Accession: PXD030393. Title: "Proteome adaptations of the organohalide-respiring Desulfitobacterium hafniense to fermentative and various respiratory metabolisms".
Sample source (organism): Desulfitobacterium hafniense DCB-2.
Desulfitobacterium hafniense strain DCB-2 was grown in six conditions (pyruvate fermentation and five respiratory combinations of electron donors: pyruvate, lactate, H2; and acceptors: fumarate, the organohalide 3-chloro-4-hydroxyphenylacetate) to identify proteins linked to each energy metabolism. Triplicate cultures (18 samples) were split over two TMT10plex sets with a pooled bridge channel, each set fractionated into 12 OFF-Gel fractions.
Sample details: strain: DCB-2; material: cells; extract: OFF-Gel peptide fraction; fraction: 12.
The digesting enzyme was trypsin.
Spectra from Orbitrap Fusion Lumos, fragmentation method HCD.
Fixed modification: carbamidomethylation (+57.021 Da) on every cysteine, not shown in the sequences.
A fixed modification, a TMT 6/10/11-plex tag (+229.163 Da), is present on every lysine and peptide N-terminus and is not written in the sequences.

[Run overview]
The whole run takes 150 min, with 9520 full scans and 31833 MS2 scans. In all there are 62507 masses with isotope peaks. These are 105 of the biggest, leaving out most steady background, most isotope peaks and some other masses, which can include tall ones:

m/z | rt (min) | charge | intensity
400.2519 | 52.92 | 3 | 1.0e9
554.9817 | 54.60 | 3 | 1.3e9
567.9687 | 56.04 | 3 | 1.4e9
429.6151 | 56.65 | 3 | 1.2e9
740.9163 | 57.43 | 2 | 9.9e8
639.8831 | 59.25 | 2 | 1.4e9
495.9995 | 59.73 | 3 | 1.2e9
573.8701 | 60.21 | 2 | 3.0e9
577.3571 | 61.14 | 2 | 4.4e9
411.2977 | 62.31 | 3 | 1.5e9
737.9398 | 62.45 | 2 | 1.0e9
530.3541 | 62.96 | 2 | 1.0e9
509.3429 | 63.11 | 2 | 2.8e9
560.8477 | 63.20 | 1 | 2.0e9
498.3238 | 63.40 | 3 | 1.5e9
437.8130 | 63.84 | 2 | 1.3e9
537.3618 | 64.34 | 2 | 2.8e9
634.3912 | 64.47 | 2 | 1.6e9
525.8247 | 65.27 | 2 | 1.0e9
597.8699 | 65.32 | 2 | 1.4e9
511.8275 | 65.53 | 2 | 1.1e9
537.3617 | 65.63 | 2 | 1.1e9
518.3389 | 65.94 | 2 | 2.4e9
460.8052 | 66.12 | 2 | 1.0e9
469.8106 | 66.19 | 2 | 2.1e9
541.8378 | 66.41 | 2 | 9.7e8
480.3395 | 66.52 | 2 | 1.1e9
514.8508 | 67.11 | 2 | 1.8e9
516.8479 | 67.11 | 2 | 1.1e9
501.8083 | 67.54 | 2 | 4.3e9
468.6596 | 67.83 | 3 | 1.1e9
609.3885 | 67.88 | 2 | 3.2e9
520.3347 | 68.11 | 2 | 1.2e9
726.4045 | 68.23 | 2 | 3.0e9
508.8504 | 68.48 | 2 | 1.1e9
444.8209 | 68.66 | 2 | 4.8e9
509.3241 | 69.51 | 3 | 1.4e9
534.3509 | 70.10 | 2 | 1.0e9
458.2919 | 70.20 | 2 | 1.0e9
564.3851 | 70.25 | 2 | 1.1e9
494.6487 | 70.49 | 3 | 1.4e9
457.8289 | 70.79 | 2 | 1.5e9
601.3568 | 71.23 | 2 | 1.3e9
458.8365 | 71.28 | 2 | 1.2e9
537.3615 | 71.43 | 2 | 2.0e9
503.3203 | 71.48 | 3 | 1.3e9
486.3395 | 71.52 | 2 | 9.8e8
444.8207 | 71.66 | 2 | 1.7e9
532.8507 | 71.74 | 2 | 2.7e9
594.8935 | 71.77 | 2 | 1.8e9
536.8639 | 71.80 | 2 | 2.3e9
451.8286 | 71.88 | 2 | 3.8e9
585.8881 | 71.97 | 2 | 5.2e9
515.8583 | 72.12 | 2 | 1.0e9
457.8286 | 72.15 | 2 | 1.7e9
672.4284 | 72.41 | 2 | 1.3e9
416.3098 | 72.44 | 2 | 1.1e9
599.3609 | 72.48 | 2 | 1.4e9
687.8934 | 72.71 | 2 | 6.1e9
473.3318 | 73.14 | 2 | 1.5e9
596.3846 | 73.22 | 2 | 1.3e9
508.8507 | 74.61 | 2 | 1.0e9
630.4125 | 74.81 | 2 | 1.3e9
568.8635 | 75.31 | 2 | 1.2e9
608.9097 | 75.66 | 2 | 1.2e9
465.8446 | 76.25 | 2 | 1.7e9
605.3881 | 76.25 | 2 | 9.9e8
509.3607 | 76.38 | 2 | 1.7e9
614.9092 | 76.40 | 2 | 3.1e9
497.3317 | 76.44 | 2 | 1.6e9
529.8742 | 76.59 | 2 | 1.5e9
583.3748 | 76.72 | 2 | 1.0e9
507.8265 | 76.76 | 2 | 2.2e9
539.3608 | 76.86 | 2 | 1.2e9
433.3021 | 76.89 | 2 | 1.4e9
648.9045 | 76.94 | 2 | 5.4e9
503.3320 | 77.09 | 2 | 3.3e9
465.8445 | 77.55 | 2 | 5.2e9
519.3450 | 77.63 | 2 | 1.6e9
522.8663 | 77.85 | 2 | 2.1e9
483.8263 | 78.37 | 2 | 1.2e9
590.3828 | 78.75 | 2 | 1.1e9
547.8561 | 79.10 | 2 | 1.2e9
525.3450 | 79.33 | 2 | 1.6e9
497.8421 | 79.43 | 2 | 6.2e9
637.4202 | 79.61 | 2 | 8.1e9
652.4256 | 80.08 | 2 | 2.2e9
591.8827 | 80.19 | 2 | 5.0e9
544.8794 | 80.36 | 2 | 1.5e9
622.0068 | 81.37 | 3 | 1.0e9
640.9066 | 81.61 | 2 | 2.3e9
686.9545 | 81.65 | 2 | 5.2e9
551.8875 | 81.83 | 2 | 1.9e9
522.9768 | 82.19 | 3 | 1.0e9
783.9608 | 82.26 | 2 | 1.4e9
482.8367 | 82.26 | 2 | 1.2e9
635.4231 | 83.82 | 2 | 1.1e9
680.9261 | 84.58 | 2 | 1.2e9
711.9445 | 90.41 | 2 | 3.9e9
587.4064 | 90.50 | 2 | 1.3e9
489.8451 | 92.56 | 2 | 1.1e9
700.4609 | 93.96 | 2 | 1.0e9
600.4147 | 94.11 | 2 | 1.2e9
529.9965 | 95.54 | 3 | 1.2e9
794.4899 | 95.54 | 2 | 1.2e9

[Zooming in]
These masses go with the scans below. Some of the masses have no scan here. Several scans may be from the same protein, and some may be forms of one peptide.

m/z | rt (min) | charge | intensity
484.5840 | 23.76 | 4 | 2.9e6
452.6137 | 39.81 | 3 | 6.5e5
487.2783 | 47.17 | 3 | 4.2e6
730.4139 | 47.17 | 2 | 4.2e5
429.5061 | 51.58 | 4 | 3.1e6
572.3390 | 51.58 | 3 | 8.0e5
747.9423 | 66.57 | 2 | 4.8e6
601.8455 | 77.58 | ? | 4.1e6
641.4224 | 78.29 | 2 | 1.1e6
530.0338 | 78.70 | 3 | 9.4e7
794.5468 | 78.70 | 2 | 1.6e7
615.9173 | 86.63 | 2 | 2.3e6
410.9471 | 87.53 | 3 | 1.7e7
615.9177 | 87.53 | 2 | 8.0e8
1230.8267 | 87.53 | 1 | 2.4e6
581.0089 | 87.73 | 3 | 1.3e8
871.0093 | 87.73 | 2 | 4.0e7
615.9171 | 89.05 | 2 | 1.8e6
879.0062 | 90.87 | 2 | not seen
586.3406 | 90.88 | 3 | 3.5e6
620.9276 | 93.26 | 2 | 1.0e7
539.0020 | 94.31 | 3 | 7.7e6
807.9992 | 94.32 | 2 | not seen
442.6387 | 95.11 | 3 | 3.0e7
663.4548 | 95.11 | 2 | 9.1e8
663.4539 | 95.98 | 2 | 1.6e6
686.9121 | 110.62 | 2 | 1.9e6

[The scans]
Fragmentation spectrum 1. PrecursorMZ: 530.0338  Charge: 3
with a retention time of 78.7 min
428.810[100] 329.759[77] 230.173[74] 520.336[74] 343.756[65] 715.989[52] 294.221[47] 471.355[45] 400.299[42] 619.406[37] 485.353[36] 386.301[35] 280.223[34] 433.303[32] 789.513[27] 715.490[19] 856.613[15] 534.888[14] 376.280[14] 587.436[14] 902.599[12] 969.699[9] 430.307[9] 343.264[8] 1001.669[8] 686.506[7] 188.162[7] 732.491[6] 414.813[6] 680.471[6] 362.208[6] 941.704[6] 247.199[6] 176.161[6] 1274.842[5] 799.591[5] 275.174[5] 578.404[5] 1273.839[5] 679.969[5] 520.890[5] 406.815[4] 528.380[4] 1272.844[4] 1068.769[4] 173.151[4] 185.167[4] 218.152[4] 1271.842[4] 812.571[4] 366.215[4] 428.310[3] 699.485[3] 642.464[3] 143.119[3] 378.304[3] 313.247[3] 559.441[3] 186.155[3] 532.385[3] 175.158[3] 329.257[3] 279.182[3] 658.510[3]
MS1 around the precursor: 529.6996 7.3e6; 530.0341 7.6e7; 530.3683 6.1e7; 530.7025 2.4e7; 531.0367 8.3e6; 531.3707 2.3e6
Ion assignments:
* 428.810 = b4++
* 230.173 = intact tag
* 520.336 = y3
* 343.756 = b2++
* 294.221 = b1++
* 400.299 = b3++
* 619.406 = y4
* 485.353 = b5++
* 433.303 = y2
* 789.513 = y6
* 856.613 = b4
* 534.888 = b6++
* 376.280 = y1
* 587.436 = b1
* 902.599 = y7
* 969.699 = b5
* 1001.669 = y8
* 686.506 = b2
* 732.491 = y5
* 941.704 = a5
* 799.591 = b3
* 578.404 = b7++
* 1068.769 = b6
* 559.441 = a1
* 658.510 = a2
Peptide call: KVIGIVSGK
Chance of being right: 0.99
From: Iron-sulfur cluster carrier protein (Dhaf_1985, B8FRB0)

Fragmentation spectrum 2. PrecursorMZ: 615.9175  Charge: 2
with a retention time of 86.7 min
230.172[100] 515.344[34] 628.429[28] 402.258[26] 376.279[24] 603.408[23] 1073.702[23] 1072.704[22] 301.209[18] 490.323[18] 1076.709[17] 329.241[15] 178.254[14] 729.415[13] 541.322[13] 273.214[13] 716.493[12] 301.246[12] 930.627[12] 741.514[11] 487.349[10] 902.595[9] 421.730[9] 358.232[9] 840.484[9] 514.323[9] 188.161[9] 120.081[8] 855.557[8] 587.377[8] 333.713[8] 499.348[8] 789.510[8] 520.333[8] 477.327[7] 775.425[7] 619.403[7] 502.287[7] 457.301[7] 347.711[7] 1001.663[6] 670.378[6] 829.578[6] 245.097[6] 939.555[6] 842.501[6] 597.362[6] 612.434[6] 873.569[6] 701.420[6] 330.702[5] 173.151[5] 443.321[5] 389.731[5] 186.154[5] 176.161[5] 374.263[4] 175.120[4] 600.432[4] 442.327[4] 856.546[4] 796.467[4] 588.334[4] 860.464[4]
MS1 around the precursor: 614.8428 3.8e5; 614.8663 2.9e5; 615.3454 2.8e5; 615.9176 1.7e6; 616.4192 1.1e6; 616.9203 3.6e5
Against scan 1, the neutral mass is about 357.26 Da lighter. Shared peaks include scan 1's y1, y3, y4, y6 and y7. Moved by the same mass: that scan's b2 to 329.241 (b1 here), b3 to 442.327 (b2 here), b4 to 499.348 (b3 here), b5 to 612.434 (b4 here).
Ion assignments:
* 230.172 = intact tag
* 376.279 = y1
* 329.241 = b1
* 301.246 = a1
* 902.595 = y7
* 358.232 = y5-NH3++
* 855.557 = b7
* 499.348 = b3
* 789.510 = y6
* 520.333 = y3
* 619.403 = y4
* 612.434 = b4
* 442.327 = b2
Peptide call: VIGIVSGK
Chance of being right: 0.98
From: Iron-sulfur cluster carrier protein (Dhaf_1985, B8FRB0)

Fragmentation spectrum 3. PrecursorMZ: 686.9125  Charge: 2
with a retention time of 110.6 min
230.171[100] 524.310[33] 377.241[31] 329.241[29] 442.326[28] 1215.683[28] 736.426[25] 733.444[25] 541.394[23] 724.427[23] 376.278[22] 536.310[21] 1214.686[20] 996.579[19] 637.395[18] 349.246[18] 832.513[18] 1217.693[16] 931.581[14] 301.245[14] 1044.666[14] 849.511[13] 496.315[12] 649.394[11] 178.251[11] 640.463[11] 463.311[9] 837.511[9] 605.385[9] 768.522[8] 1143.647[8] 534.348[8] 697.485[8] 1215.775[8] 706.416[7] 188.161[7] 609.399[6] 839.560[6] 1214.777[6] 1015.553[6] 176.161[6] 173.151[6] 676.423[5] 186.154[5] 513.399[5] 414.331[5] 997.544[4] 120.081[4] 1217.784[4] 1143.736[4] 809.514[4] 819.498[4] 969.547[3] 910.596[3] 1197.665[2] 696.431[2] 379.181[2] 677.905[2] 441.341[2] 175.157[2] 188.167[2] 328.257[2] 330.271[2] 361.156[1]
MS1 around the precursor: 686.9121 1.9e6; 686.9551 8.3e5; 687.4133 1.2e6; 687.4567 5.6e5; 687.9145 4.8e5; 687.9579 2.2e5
Ion assignments:
* 230.171 = intact tag
* 524.310 = b2
* 377.241 = b1
* 736.426 = y4
* 724.427 = b4
* 376.278 = y1
* 536.310 = y2
* 996.579 = y6
* 637.395 = b3
* 349.246 = a1
* 849.511 = y5
* 496.315 = a2
* 649.394 = y3
* 837.511 = b5
* 706.416 = b4-H2O
* 609.399 = a3
* 997.544 = b6
* 120.081 = imm. F
* 809.514 = a5
* 819.498 = b5-H2O
* 969.547 = a6
* 696.431 = a4
* 677.905 = precursor-H2O++
* 361.156 = internal SLC
Peptide call: FFLSLCK
Chance of being right: 0.99
From: Polyprenyl synthetase (Dhaf_3364, B8G2N2)

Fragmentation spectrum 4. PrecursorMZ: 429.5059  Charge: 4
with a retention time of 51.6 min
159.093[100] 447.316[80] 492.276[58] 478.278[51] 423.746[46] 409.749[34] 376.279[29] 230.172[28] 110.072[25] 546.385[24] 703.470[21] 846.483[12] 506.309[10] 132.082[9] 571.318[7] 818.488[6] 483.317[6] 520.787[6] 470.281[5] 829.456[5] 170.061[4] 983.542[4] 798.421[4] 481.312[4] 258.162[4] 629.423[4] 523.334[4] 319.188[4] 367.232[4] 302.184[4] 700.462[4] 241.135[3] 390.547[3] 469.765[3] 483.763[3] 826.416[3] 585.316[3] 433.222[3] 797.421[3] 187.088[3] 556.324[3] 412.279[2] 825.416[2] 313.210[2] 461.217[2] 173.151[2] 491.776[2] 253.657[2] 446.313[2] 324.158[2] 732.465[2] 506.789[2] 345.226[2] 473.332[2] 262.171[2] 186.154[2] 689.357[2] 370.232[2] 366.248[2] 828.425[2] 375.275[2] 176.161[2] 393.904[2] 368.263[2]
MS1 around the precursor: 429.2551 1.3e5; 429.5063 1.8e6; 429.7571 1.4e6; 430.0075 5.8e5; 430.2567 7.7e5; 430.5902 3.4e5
Ion assignments:
* 159.093 = imm. W
* 447.316 = y2
* 492.276 = b6++
* 423.746 = b5++
* 376.279 = y1
* 230.172 = intact tag
* 110.072 = imm. H
* 546.385 = y3
* 846.483 = b5
* 506.309 = b2-NH3
* 818.488 = a5
* 829.456 = b5-NH3
* 983.542 = b6
* 523.334 = b2
* 367.232 = b1
* 302.184 = b3-NH3++
* 390.547 = b7+++
* 483.763 = b6-NH3++
* 585.316 = b7++
* 461.217 = internal PPEH
* 253.657 = b2-NH3++
* 324.158 = internal PPE
* 732.465 = y4
* 262.171 = b2++
Peptide call: HRPPEHWVAK
Chance of being right: 0.99
From: Golgi phosphoprotein 3 (Dhaf_0784, B8FWW2)

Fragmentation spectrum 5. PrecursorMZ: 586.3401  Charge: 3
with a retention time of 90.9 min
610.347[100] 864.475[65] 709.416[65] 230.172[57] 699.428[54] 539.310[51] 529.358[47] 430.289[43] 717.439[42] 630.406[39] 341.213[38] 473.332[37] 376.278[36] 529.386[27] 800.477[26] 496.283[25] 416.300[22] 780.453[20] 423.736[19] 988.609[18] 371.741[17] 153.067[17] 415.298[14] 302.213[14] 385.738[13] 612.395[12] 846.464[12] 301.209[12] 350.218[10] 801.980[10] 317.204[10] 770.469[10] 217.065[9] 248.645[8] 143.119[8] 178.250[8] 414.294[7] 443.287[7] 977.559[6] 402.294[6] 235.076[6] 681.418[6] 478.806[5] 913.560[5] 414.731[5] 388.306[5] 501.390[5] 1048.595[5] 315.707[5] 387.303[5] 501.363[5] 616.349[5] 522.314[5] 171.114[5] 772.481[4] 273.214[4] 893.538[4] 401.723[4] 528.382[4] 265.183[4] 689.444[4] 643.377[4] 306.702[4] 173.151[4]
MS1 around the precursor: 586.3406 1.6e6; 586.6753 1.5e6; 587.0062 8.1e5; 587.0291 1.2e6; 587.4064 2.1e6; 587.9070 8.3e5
Ion assignments:
* 610.347 = y3
* 864.475 = b6
* 709.416 = y4
* 230.172 = intact tag
* 699.428 = b5-H2O
* 529.358 = b3
* 430.289 = b2
* 717.439 = b5
* 630.406 = b4
* 376.278 = y1
* 800.477 = b6-CH4SO
* 780.453 = y5
* 612.395 = b4-H2O
* 846.464 = b6-H2O
* 317.204 = b1
* 217.065 = internal SM(+15.99)-H2O
* 143.119 = internal AV-CO
* 977.559 = b7
* 402.294 = a2
* 235.076 = internal SM(+15.99)
* 913.560 = b7-CH4SO
* 1048.595 = b8
* 501.363 = a3
* 171.114 = internal AV
* 893.538 = y6
* 689.444 = a5
Peptide call: SLVTSM(+15.99)LAVSM(+15.99)K
Chance of being right: 0.99
From: a variant or close relative of Iron-sulfur cluster carrier protein (Dhaf_1985, B8FRB0)

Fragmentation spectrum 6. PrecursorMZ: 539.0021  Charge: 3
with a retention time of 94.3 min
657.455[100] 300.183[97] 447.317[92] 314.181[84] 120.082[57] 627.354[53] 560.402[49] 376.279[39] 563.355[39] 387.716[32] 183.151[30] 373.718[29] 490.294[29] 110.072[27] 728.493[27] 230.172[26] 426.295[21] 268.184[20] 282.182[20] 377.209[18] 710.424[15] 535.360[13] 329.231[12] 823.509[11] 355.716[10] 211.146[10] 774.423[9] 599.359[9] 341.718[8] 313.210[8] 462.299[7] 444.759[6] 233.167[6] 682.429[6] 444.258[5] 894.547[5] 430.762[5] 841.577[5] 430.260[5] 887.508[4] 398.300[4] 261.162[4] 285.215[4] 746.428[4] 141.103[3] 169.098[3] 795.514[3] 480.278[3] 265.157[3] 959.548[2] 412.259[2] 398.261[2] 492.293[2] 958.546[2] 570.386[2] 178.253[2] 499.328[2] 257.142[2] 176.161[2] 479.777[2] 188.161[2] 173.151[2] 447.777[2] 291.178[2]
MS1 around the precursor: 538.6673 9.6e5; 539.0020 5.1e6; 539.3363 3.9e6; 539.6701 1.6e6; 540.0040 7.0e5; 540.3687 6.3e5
Ion assignments:
* 657.455 = y4
* 447.317 = y2
* 314.181 = b3++
* 120.082 = imm. F
* 627.354 = b3
* 560.402 = y3
* 376.279 = y1
* 563.355 = y8++
* 387.716 = b4++
* 183.151 = internal PL-CO
* 490.294 = b2
* 110.072 = imm. H
* 728.493 = y5
* 230.172 = intact tag
* 426.295 = b2-CH4SO
* 282.182 = internal LAP
* 377.209 = b1
* 710.424 = b4-CH4SO
* 329.231 = y4++
* 823.509 = b5-CH4SO
* 211.146 = internal PL
* 774.423 = b4
* 599.359 = a3
* 462.299 = a2
* 444.759 = b5++ iso1
* 233.167 = internal FL-CO
* 444.258 = b5++
* 894.547 = b6-CH4SO
* 841.577 = y6
* 887.508 = b5
* 261.162 = internal FL
* 746.428 = a4
* 141.103 = internal AP-CO
* 169.098 = internal AP
* 959.548 = b6 iso1
* 958.546 = b6
* 479.777 = b6++
Peptide call: M(+15.99)LHFLAPLAK
Chance of being right: 0.99
From: Polyprenyl synthetase (Dhaf_3364, B8G2N2)

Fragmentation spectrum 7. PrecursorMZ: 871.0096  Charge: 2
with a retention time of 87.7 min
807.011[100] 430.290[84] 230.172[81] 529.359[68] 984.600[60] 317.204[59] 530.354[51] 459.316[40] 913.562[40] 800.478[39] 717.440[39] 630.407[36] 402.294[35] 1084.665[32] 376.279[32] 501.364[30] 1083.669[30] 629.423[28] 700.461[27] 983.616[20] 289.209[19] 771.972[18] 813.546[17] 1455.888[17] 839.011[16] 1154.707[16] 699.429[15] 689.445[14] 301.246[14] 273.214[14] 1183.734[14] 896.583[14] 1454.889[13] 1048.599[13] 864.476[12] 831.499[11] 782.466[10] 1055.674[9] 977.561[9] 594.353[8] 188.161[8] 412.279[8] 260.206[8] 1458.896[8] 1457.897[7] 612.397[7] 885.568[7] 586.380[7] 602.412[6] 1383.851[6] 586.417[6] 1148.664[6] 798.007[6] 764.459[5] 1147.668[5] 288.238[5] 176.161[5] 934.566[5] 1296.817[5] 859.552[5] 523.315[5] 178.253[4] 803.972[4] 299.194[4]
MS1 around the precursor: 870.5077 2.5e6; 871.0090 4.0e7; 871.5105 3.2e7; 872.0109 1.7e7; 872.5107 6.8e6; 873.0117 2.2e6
Ion assignments:
* 430.290 = b2
* 230.172 = intact tag
* 529.359 = b3
* 984.600 = b8-CH4SO
* 317.204 = b1
* 530.354 = y3-CH4SO
* 459.316 = y2-CH4SO
* 913.562 = b7-CH4SO
* 800.478 = b6-CH4SO
* 717.440 = b5
* 630.407 = b4
* 402.294 = a2
* 1084.665 = b9-CH4SO iso1
* 376.279 = y1
* 501.364 = a3
* 1083.669 = b9-CH4SO
* 629.423 = y4-CH4SO
* 700.461 = y5-CH4SO
* 289.209 = a1
* 813.546 = y6-CH4SO
* 839.011 = precursor-CH4SO++
* 1154.707 = b10-CH4SO
* 699.429 = b5-H2O
* 689.445 = a5
* 1048.599 = b8
* 864.476 = b6
* 977.561 = b7
* 594.353 = y3
* 412.279 = b2-H2O
* 612.397 = b4-H2O
* 602.412 = a4
* 1148.664 = y9-CH4SO
* 764.459 = y5
* 1147.668 = b9
* 523.315 = y2
Peptide call: SLVTSM(+15.99)LAVAM(+15.99)K
Chance of being right: 0.90
Lower-ranked matches: SLVTSM(+15.99)LAVSMK - 0.10
The fragments do not clearly separate these candidates.
From: Iron-sulfur cluster carrier protein (Dhaf_1985, B8FRB0)

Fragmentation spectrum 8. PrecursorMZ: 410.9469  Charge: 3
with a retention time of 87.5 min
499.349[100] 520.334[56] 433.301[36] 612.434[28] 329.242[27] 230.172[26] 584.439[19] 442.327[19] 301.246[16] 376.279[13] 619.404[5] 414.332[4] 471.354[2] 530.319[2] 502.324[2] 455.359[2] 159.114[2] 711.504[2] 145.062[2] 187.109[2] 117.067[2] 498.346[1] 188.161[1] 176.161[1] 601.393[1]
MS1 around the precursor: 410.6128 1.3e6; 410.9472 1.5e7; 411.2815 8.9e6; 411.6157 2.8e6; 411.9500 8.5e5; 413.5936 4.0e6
The same neutral mass as scan 2, in a different charge state. Shared peaks include scan 2's b1, b2, b3, b4, y1, y3 and y4.
Ion assignments:
* 499.349 = b3
* 520.334 = y3
* 433.301 = y2
* 612.434 = b4
* 329.242 = b1
* 230.172 = intact tag
* 584.439 = a4
* 442.327 = b2
* 301.246 = a1
* 376.279 = y1
* 619.404 = y4
* 414.332 = a2
* 471.354 = a3
* 502.324 = y3-H2O
* 159.114 = internal VS-CO
* 711.504 = b5
* 145.062 = internal SG
* 187.109 = internal VS
* 117.067 = internal SG-CO
* 601.393 = y4-H2O
Peptide call: VIGIVSGK
Chance of being right: 0.99
From: Iron-sulfur cluster carrier protein (Dhaf_1985, B8FRB0)

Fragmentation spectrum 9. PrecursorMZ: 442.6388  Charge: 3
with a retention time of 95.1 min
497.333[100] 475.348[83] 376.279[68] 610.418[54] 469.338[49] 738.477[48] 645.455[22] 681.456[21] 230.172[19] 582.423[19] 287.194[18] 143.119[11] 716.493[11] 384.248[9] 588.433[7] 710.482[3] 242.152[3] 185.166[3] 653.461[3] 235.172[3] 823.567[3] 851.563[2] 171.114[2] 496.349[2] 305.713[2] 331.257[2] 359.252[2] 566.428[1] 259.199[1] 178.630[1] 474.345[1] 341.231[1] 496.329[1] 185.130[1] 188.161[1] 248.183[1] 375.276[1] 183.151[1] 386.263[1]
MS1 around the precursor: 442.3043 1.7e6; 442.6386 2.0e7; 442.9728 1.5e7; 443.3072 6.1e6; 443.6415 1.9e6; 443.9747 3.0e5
Ion assignments:
* 497.333 = b3
* 475.348 = y2
* 376.279 = y1
* 610.418 = b4
* 469.338 = a3
* 738.477 = b6
* 645.455 = y4
* 681.456 = b5
* 230.172 = intact tag
* 582.423 = a4
* 287.194 = b1
* 143.119 = internal GI-CO
* 716.493 = y5
* 384.248 = b2
* 588.433 = y3
* 710.482 = a6
* 242.152 = internal IAG
* 653.461 = a5
* 823.567 = a7
* 851.563 = b7
* 171.114 = internal GI
* 359.252 = y1-NH3
* 259.199 = a1
* 185.130 = internal IA
Peptide call: GPIIAGIVK
Chance of being right: 0.99
From: Iron-sulfur cluster carrier protein (Dhaf_1985, B8FRB0)

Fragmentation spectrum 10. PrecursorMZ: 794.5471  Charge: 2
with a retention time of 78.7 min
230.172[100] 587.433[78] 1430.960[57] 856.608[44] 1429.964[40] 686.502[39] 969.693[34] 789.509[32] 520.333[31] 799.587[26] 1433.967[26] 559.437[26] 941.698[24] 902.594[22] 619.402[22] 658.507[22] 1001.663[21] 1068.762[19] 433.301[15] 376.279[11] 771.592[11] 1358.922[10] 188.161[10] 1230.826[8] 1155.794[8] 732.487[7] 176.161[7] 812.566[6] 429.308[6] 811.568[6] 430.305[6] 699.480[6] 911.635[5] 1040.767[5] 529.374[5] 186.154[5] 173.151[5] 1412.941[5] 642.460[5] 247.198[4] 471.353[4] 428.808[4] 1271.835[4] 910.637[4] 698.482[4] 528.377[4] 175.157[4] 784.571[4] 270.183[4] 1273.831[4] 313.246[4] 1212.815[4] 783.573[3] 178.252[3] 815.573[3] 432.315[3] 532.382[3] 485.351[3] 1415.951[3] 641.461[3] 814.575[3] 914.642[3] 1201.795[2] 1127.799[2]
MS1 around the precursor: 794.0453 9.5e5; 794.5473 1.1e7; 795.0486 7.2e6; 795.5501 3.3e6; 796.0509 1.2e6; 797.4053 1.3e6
The same neutral mass as scan 1, in a different charge state and at about the same time. Recurring here: scan 1's y1, y2, y3, y4, y5, y6, y7 and y8.
Ion assignments:
* 230.172 = intact tag
* 587.433 = b1
* 856.608 = b4
* 686.502 = b2
* 969.693 = b5
* 789.509 = y6
* 520.333 = y3
* 799.587 = b3
* 559.437 = a1
* 941.698 = a5
* 902.594 = y7
* 619.402 = y4
* 658.507 = a2
* 1001.663 = y8
* 1068.762 = b6
* 433.301 = y2
* 376.279 = y1
* 771.592 = a3
* 1155.794 = b7
* 732.487 = y5
* 1040.767 = a6
* 428.808 = b4++
* 270.183 = internal VIG
* 1212.815 = b8
* 485.351 = b5++
* 1127.799 = a7
Peptide call: KVIGIVSGK
Chance of being right: 0.99
From: Iron-sulfur cluster carrier protein (Dhaf_1985, B8FRB0)

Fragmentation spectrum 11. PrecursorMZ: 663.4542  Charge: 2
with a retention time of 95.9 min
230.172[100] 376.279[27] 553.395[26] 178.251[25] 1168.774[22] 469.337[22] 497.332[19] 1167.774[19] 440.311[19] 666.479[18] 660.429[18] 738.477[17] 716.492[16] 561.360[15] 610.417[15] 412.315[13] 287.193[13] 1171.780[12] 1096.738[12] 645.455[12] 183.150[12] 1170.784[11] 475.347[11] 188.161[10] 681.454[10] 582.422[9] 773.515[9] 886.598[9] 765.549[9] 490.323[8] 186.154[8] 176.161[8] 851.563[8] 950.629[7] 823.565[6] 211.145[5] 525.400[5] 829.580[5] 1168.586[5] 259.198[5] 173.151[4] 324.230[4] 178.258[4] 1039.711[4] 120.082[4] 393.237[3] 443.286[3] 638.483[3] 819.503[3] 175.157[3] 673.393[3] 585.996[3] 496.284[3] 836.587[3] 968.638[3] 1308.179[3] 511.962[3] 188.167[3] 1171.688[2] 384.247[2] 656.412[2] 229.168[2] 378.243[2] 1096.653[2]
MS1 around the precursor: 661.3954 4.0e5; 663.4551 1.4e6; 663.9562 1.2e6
The same neutral mass as scan 9, in a different charge state. The peaks in common include scan 9's b4, b5, b6, b7, y1, y2, y4 and y5.
Ion assignments:
* 230.172 = intact tag
* 376.279 = y1
* 469.337 = a3
* 497.332 = b3
* 738.477 = b6
* 716.492 = y5
* 610.417 = b4
* 287.193 = b1
* 645.455 = y4
* 475.347 = y2
* 681.454 = b5
* 582.422 = a4
* 851.563 = b7
* 950.629 = b8
* 823.565 = a7
* 829.580 = y6
* 259.198 = a1
* 324.230 = internal PII
* 1039.711 = y8
* 384.247 = b2
Peptide call: GPIIAGIVK
Chance of being right: 0.99
From: Iron-sulfur cluster carrier protein (Dhaf_1985, B8FRB0)

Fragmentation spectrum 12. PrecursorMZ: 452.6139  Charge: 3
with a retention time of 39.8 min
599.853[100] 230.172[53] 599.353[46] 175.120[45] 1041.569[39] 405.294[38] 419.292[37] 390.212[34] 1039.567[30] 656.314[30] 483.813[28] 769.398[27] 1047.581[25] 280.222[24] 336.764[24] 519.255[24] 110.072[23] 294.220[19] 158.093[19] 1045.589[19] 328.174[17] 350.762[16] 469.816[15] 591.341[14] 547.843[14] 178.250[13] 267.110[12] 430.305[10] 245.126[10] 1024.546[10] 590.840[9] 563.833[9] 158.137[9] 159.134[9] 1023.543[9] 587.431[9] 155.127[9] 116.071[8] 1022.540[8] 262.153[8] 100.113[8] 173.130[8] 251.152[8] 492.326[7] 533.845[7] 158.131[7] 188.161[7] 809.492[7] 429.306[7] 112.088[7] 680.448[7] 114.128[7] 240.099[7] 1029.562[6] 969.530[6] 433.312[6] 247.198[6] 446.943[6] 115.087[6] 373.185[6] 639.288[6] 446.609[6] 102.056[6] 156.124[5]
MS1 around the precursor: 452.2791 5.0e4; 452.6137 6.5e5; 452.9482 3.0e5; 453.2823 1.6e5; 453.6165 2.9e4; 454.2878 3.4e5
Ion assignments:
* 230.172 = intact tag
* 175.120 = y1
* 419.292 = b3++
* 390.212 = y3
* 656.314 = y5
* 483.813 = b4++
* 769.398 = y6
* 519.255 = y4
* 110.072 = imm. H
* 294.220 = b1++
* 158.093 = y1-NH3
* 350.762 = b2++
* 547.843 = b5++
* 245.126 = y2-NH3
* 587.431 = b1
* 262.153 = y2
* 112.088 = imm. R-NH3
* 446.943 = precursor-H2O+++ iso1
* 373.185 = y3-NH3
* 639.288 = y5-NH3
* 446.609 = precursor-H2O+++
* 102.056 = imm. E
Peptide call: KLHEQSR
Chance of being right: 0.99
From: Iron-sulfur cluster carrier protein (Dhaf_1985, B8FRB0)

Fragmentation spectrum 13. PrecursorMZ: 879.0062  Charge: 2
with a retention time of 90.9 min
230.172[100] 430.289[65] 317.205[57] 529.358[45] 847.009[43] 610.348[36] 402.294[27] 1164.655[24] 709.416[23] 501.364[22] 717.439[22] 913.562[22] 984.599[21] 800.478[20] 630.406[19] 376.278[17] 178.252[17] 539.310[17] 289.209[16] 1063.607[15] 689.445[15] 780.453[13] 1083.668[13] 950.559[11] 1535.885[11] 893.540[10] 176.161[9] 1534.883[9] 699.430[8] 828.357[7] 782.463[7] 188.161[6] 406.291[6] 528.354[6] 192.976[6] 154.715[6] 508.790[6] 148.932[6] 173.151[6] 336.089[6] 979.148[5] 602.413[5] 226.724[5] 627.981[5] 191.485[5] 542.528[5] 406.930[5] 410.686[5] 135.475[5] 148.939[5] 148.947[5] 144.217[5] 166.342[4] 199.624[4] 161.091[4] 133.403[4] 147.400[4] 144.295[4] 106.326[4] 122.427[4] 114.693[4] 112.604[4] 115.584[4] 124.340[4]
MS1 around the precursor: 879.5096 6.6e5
The same neutral mass as scan 5, at another charge and at about the same time. Recurring here: that scan's b3, b4, b5, y1, y3, y4, y5 and y6.
Ion assignments:
* 230.172 = intact tag
* 430.289 = b2
* 317.205 = b1
* 529.358 = b3
* 847.009 = precursor-CH4SO++
* 610.348 = y3
* 402.294 = a2
* 1164.655 = y9-CH4SO
* 709.416 = y4
* 501.364 = a3
* 717.439 = b5
* 913.562 = b7-CH4SO
* 984.599 = b8-CH4SO
* 800.478 = b6-CH4SO
* 630.406 = b4
* 376.278 = y1
* 289.209 = a1
* 1063.607 = y8-CH4SO
* 689.445 = a5
* 780.453 = y5
* 1083.668 = b9-CH4SO
* 893.540 = y6
* 699.430 = b5-H2O
* 602.413 = a4
Peptide call: SLVTSM(+15.99)LAVSM(+15.99)K
Chance of being right: 0.99
From: a variant or close relative of Iron-sulfur cluster carrier protein (Dhaf_1985, B8FRB0)

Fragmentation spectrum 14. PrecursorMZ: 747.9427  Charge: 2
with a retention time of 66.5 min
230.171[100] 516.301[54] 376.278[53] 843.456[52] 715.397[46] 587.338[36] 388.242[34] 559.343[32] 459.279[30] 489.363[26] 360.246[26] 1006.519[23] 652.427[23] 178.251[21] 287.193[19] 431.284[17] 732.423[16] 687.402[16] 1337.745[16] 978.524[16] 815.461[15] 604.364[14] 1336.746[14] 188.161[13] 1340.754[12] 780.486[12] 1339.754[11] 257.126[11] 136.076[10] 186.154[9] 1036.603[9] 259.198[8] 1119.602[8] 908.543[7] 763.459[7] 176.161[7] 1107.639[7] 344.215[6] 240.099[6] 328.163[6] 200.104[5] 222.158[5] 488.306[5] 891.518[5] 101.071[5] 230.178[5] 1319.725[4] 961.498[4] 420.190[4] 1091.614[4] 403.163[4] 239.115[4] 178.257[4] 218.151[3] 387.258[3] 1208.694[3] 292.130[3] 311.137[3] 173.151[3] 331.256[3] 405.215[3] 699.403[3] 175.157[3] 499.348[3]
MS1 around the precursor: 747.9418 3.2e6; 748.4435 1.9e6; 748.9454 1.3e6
Ion assignments:
* 230.171 = intact tag
* 516.301 = b4
* 376.278 = y1
* 843.456 = b7
* 715.397 = b6
* 587.338 = b5
* 388.242 = b2
* 559.343 = a5
* 459.279 = b3
* 489.363 = y2
* 360.246 = a2
* 1006.519 = b8
* 652.427 = y3
* 287.193 = b1
* 431.284 = a3
* 687.402 = a6
* 978.524 = a8
* 815.461 = a7
* 780.486 = y4
* 257.126 = internal QQ
* 136.076 = imm. Y
* 1036.603 = y7
* 259.198 = a1
* 1119.602 = b9
* 908.543 = y5
* 763.459 = y4-NH3
* 1107.639 = y8
* 328.163 = internal AQQ
* 200.104 = internal AQ
* 488.306 = a4
* 891.518 = y5-NH3
* 101.071 = imm. Q
* 420.190 = internal QQY
* 1091.614 = a9
* 1208.694 = y9
* 292.130 = internal QY
* 405.215 = internal QYI
Peptide call: GTAGAQQYIK
Chance of being right: 0.99
From: Mycothiol-dependent maleylpyruvate isomerase metal-binding domain-containing protein (Dhaf_4594, B8FWU7)

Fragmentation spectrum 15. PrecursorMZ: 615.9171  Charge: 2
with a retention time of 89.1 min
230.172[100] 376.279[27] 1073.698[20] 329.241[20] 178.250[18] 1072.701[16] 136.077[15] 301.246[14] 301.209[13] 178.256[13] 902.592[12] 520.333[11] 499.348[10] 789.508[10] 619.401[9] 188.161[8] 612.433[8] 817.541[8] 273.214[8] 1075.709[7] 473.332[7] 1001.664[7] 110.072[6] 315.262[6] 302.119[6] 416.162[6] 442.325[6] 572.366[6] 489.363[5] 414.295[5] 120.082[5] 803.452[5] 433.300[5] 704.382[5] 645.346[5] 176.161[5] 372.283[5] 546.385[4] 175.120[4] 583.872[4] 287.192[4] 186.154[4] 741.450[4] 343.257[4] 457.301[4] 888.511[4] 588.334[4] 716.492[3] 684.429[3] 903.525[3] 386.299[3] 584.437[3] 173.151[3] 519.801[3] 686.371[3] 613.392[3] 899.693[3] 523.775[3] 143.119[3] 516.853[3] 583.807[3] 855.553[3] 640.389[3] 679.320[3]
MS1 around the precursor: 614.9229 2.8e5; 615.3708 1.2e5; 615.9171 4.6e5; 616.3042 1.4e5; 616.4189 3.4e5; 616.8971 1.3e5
The same neutral mass as scan 8, at another charge, but 2 min later. The peaks in common include that scan's b1, b2, b3, b4, y1, y2, y3 and y4.
Ion assignments:
* 230.172 = intact tag
* 376.279 = y1
* 329.241 = b1
* 301.246 = a1
* 902.592 = y7
* 520.333 = y3
* 499.348 = b3
* 789.508 = y6
* 619.401 = y4
* 612.433 = b4
* 442.325 = b2
* 433.300 = y2
* 584.437 = a4
* 855.553 = b7
Peptide call: VIGIVSGK
Chance of being right: 0.99
From: Iron-sulfur cluster carrier protein (Dhaf_1985, B8FRB0)

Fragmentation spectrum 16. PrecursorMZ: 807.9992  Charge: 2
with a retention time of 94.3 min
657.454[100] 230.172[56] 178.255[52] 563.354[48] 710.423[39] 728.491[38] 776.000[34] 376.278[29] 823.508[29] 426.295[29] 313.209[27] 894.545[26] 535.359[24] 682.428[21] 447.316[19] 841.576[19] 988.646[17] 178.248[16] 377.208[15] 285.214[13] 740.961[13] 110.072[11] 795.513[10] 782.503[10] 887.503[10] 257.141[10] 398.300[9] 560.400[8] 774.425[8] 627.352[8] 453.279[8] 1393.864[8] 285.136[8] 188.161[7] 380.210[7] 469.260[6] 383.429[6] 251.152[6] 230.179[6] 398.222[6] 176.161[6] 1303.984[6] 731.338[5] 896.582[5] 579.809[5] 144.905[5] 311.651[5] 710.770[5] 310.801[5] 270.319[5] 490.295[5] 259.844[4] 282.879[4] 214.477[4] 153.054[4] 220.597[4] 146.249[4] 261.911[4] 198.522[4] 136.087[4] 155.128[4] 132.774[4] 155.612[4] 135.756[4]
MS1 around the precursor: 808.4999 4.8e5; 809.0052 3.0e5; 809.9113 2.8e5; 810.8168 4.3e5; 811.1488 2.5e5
Same neutral mass as scan 6, in a different charge state and at about the same time. Recurring here: scan 6's b5, y1, y2, y3, y4, y5, y6 and y8++.
Ion assignments:
* 657.454 = y4
* 230.172 = intact tag
* 563.354 = y8++
* 710.423 = b4-CH4SO
* 728.491 = y5
* 776.000 = precursor-CH4SO++
* 376.278 = y1
* 823.508 = b5-CH4SO
* 426.295 = b2-CH4SO
* 894.545 = b6-CH4SO
* 447.316 = y2
* 841.576 = y6
* 988.646 = y7
* 377.208 = b1
* 110.072 = imm. H
* 887.503 = b5
* 560.400 = y3
* 774.425 = b4
* 627.352 = b3
* 469.260 = internal HFLA
* 398.222 = internal LHF
* 490.295 = b2
Peptide call: M(+15.99)LHFLAPLAK
Chance of being right: 0.99
From: Polyprenyl synthetase (Dhaf_3364, B8G2N2)

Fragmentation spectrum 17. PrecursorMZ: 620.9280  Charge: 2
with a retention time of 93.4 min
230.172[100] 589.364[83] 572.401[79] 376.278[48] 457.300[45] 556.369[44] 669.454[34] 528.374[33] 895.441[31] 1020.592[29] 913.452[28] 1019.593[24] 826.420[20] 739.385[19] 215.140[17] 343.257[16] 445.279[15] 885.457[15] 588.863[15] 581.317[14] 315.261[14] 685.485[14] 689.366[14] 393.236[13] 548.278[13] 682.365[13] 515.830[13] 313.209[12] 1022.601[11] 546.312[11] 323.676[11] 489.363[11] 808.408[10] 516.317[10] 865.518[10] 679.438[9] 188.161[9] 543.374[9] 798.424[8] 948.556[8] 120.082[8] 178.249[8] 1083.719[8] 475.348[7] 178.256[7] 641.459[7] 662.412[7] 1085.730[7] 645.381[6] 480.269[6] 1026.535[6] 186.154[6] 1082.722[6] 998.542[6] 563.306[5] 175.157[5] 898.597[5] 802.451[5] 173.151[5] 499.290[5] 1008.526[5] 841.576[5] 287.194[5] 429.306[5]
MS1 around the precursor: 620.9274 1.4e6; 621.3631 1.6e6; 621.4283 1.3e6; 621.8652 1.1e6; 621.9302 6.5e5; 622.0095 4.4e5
Ion assignments:
* 230.172 = intact tag
* 572.401 = y3
* 376.278 = y1
* 457.300 = b2
* 556.369 = b3
* 669.454 = b4
* 528.374 = a3
* 343.257 = b1
* 315.261 = a1
* 685.485 = y4
* 475.348 = y2
* 641.459 = a4
* 898.597 = y6
* 429.306 = a2
Peptide call: LNVIPVK
Chance of being right: 0.99
From: Sigma54 specific transcriptional regulator, Fis family (Dhaf_2964, B8FYR4)

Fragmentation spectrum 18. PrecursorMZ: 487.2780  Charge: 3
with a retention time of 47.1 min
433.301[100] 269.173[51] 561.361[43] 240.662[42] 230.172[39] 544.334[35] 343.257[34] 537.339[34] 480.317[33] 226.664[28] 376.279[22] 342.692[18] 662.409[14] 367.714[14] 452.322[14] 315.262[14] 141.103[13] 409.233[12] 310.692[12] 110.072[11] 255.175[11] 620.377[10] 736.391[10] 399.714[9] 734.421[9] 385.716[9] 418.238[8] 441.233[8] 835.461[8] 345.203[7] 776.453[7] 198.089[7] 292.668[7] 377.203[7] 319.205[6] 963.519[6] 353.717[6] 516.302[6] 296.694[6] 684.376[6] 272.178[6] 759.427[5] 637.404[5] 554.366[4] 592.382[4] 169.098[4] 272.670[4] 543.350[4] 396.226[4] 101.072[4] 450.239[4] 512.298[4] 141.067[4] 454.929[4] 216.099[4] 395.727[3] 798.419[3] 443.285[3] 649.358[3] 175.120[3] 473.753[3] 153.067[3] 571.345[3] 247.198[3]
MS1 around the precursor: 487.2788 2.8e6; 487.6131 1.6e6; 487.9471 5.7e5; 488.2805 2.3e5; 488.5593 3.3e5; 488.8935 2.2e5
Ion assignments:
* 433.301 = y2
* 269.173 = b3++
* 561.361 = y3
* 240.662 = b2++
* 230.172 = intact tag
* 544.334 = y3-NH3
* 343.257 = b1
* 537.339 = b3
* 480.317 = b2
* 376.279 = y1
* 342.692 = b4++
* 662.409 = y4
* 452.322 = a2
* 315.262 = a1
* 110.072 = imm. H
* 620.377 = b4-CH4SO
* 399.714 = b5++
* 734.421 = b5-CH4SO
* 441.233 = b6-H2O++
* 776.453 = y5
* 198.089 = internal NT-H2O
* 684.376 = b4
* 759.427 = y5-NH3
* 272.670 = y3-NH3++
* 543.350 = y3-H2O
* 101.072 = imm. Q
* 450.239 = b6++
* 216.099 = internal NT
* 798.419 = b5
Peptide call: LHGM(+15.99)NTQGK
Chance of being right: 0.99
From: Sigma54 specific transcriptional regulator, Fis family (Dhaf_2964, B8FYR4)

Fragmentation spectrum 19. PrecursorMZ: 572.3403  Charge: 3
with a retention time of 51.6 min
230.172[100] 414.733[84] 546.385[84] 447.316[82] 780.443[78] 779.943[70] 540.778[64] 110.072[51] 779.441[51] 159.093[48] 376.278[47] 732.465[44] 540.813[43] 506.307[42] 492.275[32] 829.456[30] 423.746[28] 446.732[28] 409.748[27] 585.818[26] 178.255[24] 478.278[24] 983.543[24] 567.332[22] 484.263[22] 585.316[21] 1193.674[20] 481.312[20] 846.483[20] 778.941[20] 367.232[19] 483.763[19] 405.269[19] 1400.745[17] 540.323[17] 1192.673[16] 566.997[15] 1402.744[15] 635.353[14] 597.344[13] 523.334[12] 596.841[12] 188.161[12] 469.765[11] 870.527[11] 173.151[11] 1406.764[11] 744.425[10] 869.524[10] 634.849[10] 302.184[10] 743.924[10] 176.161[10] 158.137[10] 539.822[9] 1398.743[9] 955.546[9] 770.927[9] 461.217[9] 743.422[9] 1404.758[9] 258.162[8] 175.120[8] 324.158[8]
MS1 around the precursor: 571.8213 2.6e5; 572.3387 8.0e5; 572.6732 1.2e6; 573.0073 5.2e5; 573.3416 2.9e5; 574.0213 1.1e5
The same neutral mass as scan 4, in a different charge state and at about the same time. Recurring here: scan 4's b5++, b6, b6++, b7++, y1, y2, y3 and y4.
Ion assignments:
* 230.172 = intact tag
* 546.385 = y3
* 447.316 = y2
* 110.072 = imm. H
* 159.093 = imm. W
* 376.278 = y1
* 732.465 = y4
* 506.307 = b2-NH3
* 492.275 = b6++
* 829.456 = b5-NH3
* 423.746 = b5++
* 585.818 = b7++ iso1
* 983.543 = b6
* 484.263 = b6-NH3++ iso1
* 585.316 = b7++
* 1193.674 = y8 iso1
* 846.483 = b5
* 367.232 = b1
* 483.763 = b6-NH3++
* 1192.673 = y8
* 635.353 = b8++ iso1
* 597.344 = y8++ iso1
* 523.334 = b2
* 596.841 = y8++
* 870.527 = y5 iso1
* 869.524 = y5
* 634.849 = b8++
* 302.184 = b3-NH3++
* 955.546 = a6
* 461.217 = internal PPEH
* 324.158 = internal PPE
Peptide call: HRPPEHWVAK
Chance of being right: 0.99
From: Golgi phosphoprotein 3 (Dhaf_0784, B8FWW2)

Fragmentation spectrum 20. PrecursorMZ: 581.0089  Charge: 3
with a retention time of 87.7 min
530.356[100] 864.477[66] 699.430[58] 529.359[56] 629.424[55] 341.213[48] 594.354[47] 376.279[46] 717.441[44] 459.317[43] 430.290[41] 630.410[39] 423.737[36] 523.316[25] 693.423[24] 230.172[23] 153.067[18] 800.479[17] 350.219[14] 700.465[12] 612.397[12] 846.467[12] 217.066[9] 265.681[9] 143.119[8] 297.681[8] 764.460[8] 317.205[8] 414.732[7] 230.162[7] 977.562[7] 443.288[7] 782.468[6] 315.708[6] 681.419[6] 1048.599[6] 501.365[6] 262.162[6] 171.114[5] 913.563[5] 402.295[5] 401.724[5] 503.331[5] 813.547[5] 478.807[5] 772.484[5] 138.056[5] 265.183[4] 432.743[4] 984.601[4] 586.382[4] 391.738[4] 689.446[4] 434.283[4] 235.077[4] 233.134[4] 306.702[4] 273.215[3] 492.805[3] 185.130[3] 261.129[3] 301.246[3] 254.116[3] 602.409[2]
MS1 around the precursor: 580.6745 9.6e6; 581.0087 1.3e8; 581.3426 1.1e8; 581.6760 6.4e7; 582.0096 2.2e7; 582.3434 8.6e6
Same neutral mass as scan 7, in a different charge state and at about the same time. The peaks in common include scan 7's b5, b6, b7, b8, y1, y2, y3 and y5.
Ion assignments:
* 530.356 = y3-CH4SO
* 864.477 = b6
* 699.430 = b5-H2O
* 529.359 = b3
* 629.424 = y4-CH4SO
* 594.354 = y3
* 376.279 = y1
* 717.441 = b5
* 459.317 = y2-CH4SO
* 430.290 = b2
* 630.410 = b4
* 523.316 = y2
* 693.423 = y4
* 230.172 = intact tag
* 800.479 = b6-CH4SO
* 700.465 = y5-CH4SO
* 612.397 = b4-H2O
* 846.467 = b6-H2O
* 217.066 = internal SM(+15.99)-H2O
* 265.681 = y3-CH4SO++
* 143.119 = internal AV-CO
* 297.681 = y3++
* 764.460 = y5
* 317.205 = b1
* 230.162 = y2-CH4SO++
* 977.562 = b7
* 1048.599 = b8
* 501.365 = a3
* 262.162 = y2++
* 171.114 = internal AV
* 913.563 = b7-CH4SO
* 402.295 = a2
* 813.547 = y6-CH4SO
* 984.601 = b8-CH4SO
* 689.446 = a5
* 235.077 = internal SM(+15.99)
* 233.134 = internal M(+15.99)L-CO
* 185.130 = internal LA
* 261.129 = internal M(+15.99)L
* 602.409 = a4
Peptide call: SLVTSM(+15.99)LAVAM(+15.99)K
Chance of being right: 0.99
From: Iron-sulfur cluster carrier protein (Dhaf_1985, B8FRB0)

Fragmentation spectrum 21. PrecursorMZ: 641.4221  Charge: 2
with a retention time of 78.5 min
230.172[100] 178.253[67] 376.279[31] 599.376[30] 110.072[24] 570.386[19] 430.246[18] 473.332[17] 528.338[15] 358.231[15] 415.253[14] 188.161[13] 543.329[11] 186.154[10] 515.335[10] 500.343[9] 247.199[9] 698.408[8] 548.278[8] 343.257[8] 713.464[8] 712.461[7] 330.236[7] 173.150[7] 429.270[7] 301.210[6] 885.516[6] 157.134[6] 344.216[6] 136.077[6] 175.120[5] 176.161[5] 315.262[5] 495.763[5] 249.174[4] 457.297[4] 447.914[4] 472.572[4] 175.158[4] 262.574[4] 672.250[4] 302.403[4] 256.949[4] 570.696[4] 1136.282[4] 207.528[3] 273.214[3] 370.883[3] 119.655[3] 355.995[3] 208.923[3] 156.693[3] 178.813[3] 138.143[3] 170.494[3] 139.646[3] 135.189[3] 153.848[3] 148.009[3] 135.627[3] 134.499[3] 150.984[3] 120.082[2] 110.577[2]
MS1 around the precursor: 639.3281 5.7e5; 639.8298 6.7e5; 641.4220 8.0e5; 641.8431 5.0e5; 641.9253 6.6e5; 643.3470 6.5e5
Ion assignments:
* 230.172 = intact tag
* 376.279 = y1
* 599.376 = b4
* 570.386 = y3
* 473.332 = y2
* 528.338 = b3
* 358.231 = b1
* 415.253 = b2
* 500.343 = a3
* 712.461 = b5
* 330.236 = a1
Peptide call: QGIAIPPK
Chance of being right: 0.95
From: Transcriptional regulator, AbrB family (Dhaf_1655, B8FPH6)

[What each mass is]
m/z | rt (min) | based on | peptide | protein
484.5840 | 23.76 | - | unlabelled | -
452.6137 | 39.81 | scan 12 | KLHEQSR | Iron-sulfur cluster carrier protein (B8FRB0)
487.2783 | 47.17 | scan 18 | LHGM(+15.99)NTQGK | Sigma54 specific transcriptional regulator, Fis family (B8FYR4)
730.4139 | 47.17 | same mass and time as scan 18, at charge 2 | LHGM(+15.99)NTQGK | Sigma54 specific transcriptional regulator, Fis family (B8FYR4)
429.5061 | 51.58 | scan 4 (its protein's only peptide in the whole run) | HRPPEHWVAK | Golgi phosphoprotein 3 (B8FWW2) (rests on one peptide)
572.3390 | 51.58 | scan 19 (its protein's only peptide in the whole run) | HRPPEHWVAK | Golgi phosphoprotein 3 (B8FWW2) (rests on one peptide)
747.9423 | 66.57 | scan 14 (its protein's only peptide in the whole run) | GTAGAQQYIK | Mycothiol-dependent maleylpyruvate isomerase metal-binding domain-containing protein (B8FWU7) (rests on one peptide)
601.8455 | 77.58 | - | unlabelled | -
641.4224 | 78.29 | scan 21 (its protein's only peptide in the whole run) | QGIAIPPK | Transcriptional regulator, AbrB family (B8FPH6) (rests on one peptide)
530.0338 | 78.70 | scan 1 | KVIGIVSGK | Iron-sulfur cluster carrier protein (B8FRB0)
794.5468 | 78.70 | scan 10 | KVIGIVSGK | Iron-sulfur cluster carrier protein (B8FRB0)
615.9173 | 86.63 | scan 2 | VIGIVSGK | Iron-sulfur cluster carrier protein (B8FRB0)
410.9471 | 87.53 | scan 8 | VIGIVSGK | Iron-sulfur cluster carrier protein (B8FRB0)
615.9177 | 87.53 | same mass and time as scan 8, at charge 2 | VIGIVSGK | Iron-sulfur cluster carrier protein (B8FRB0)
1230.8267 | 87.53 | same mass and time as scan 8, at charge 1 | VIGIVSGK | Iron-sulfur cluster carrier protein (B8FRB0)
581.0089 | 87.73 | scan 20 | SLVTSM(+15.99)LAVAM(+15.99)K | Iron-sulfur cluster carrier protein (B8FRB0)
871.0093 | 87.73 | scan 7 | SLVTSM(+15.99)LAVAM(+15.99)K | Iron-sulfur cluster carrier protein (B8FRB0)
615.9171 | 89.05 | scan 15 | VIGIVSGK | Iron-sulfur cluster carrier protein (B8FRB0)
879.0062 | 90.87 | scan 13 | SLVTSM(+15.99)LAVSM(+15.99)K | a variant or close relative of Iron-sulfur cluster carrier protein (B8FRB0)
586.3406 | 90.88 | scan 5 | SLVTSM(+15.99)LAVSM(+15.99)K | a variant or close relative of Iron-sulfur cluster carrier protein (B8FRB0)
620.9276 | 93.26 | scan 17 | LNVIPVK | Sigma54 specific transcriptional regulator, Fis family (B8FYR4)
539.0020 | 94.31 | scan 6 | M(+15.99)LHFLAPLAK | Polyprenyl synthetase (B8G2N2)
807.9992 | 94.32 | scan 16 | M(+15.99)LHFLAPLAK | Polyprenyl synthetase (B8G2N2)
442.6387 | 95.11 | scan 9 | GPIIAGIVK | Iron-sulfur cluster carrier protein (B8FRB0)
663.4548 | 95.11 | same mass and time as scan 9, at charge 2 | GPIIAGIVK | Iron-sulfur cluster carrier protein (B8FRB0)
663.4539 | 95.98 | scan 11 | GPIIAGIVK | Iron-sulfur cluster carrier protein (B8FRB0)
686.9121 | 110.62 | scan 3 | FFLSLCK | Polyprenyl synthetase (B8G2N2)

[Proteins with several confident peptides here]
- Scans 1, 2, 5, 7, 8, 9, 10, 11, 12, 13, 15 and 20: 6 peptides of Iron-sulfur cluster carrier protein (Dhaf_1985, B8FRB0) or of its close relatives.
- Scans 3, 6 and 16: 2 peptides of Polyprenyl synthetase (Dhaf_3364, B8G2N2). These scans cover residues 109-115 and 118-127 of its 251 residues.
- Scans 17 and 18: 2 peptides of Sigma54 specific transcriptional regulator, Fis family (Dhaf_2964, B8FYR4). These scans cover residues 430-436 and 559-567 of its 590 residues.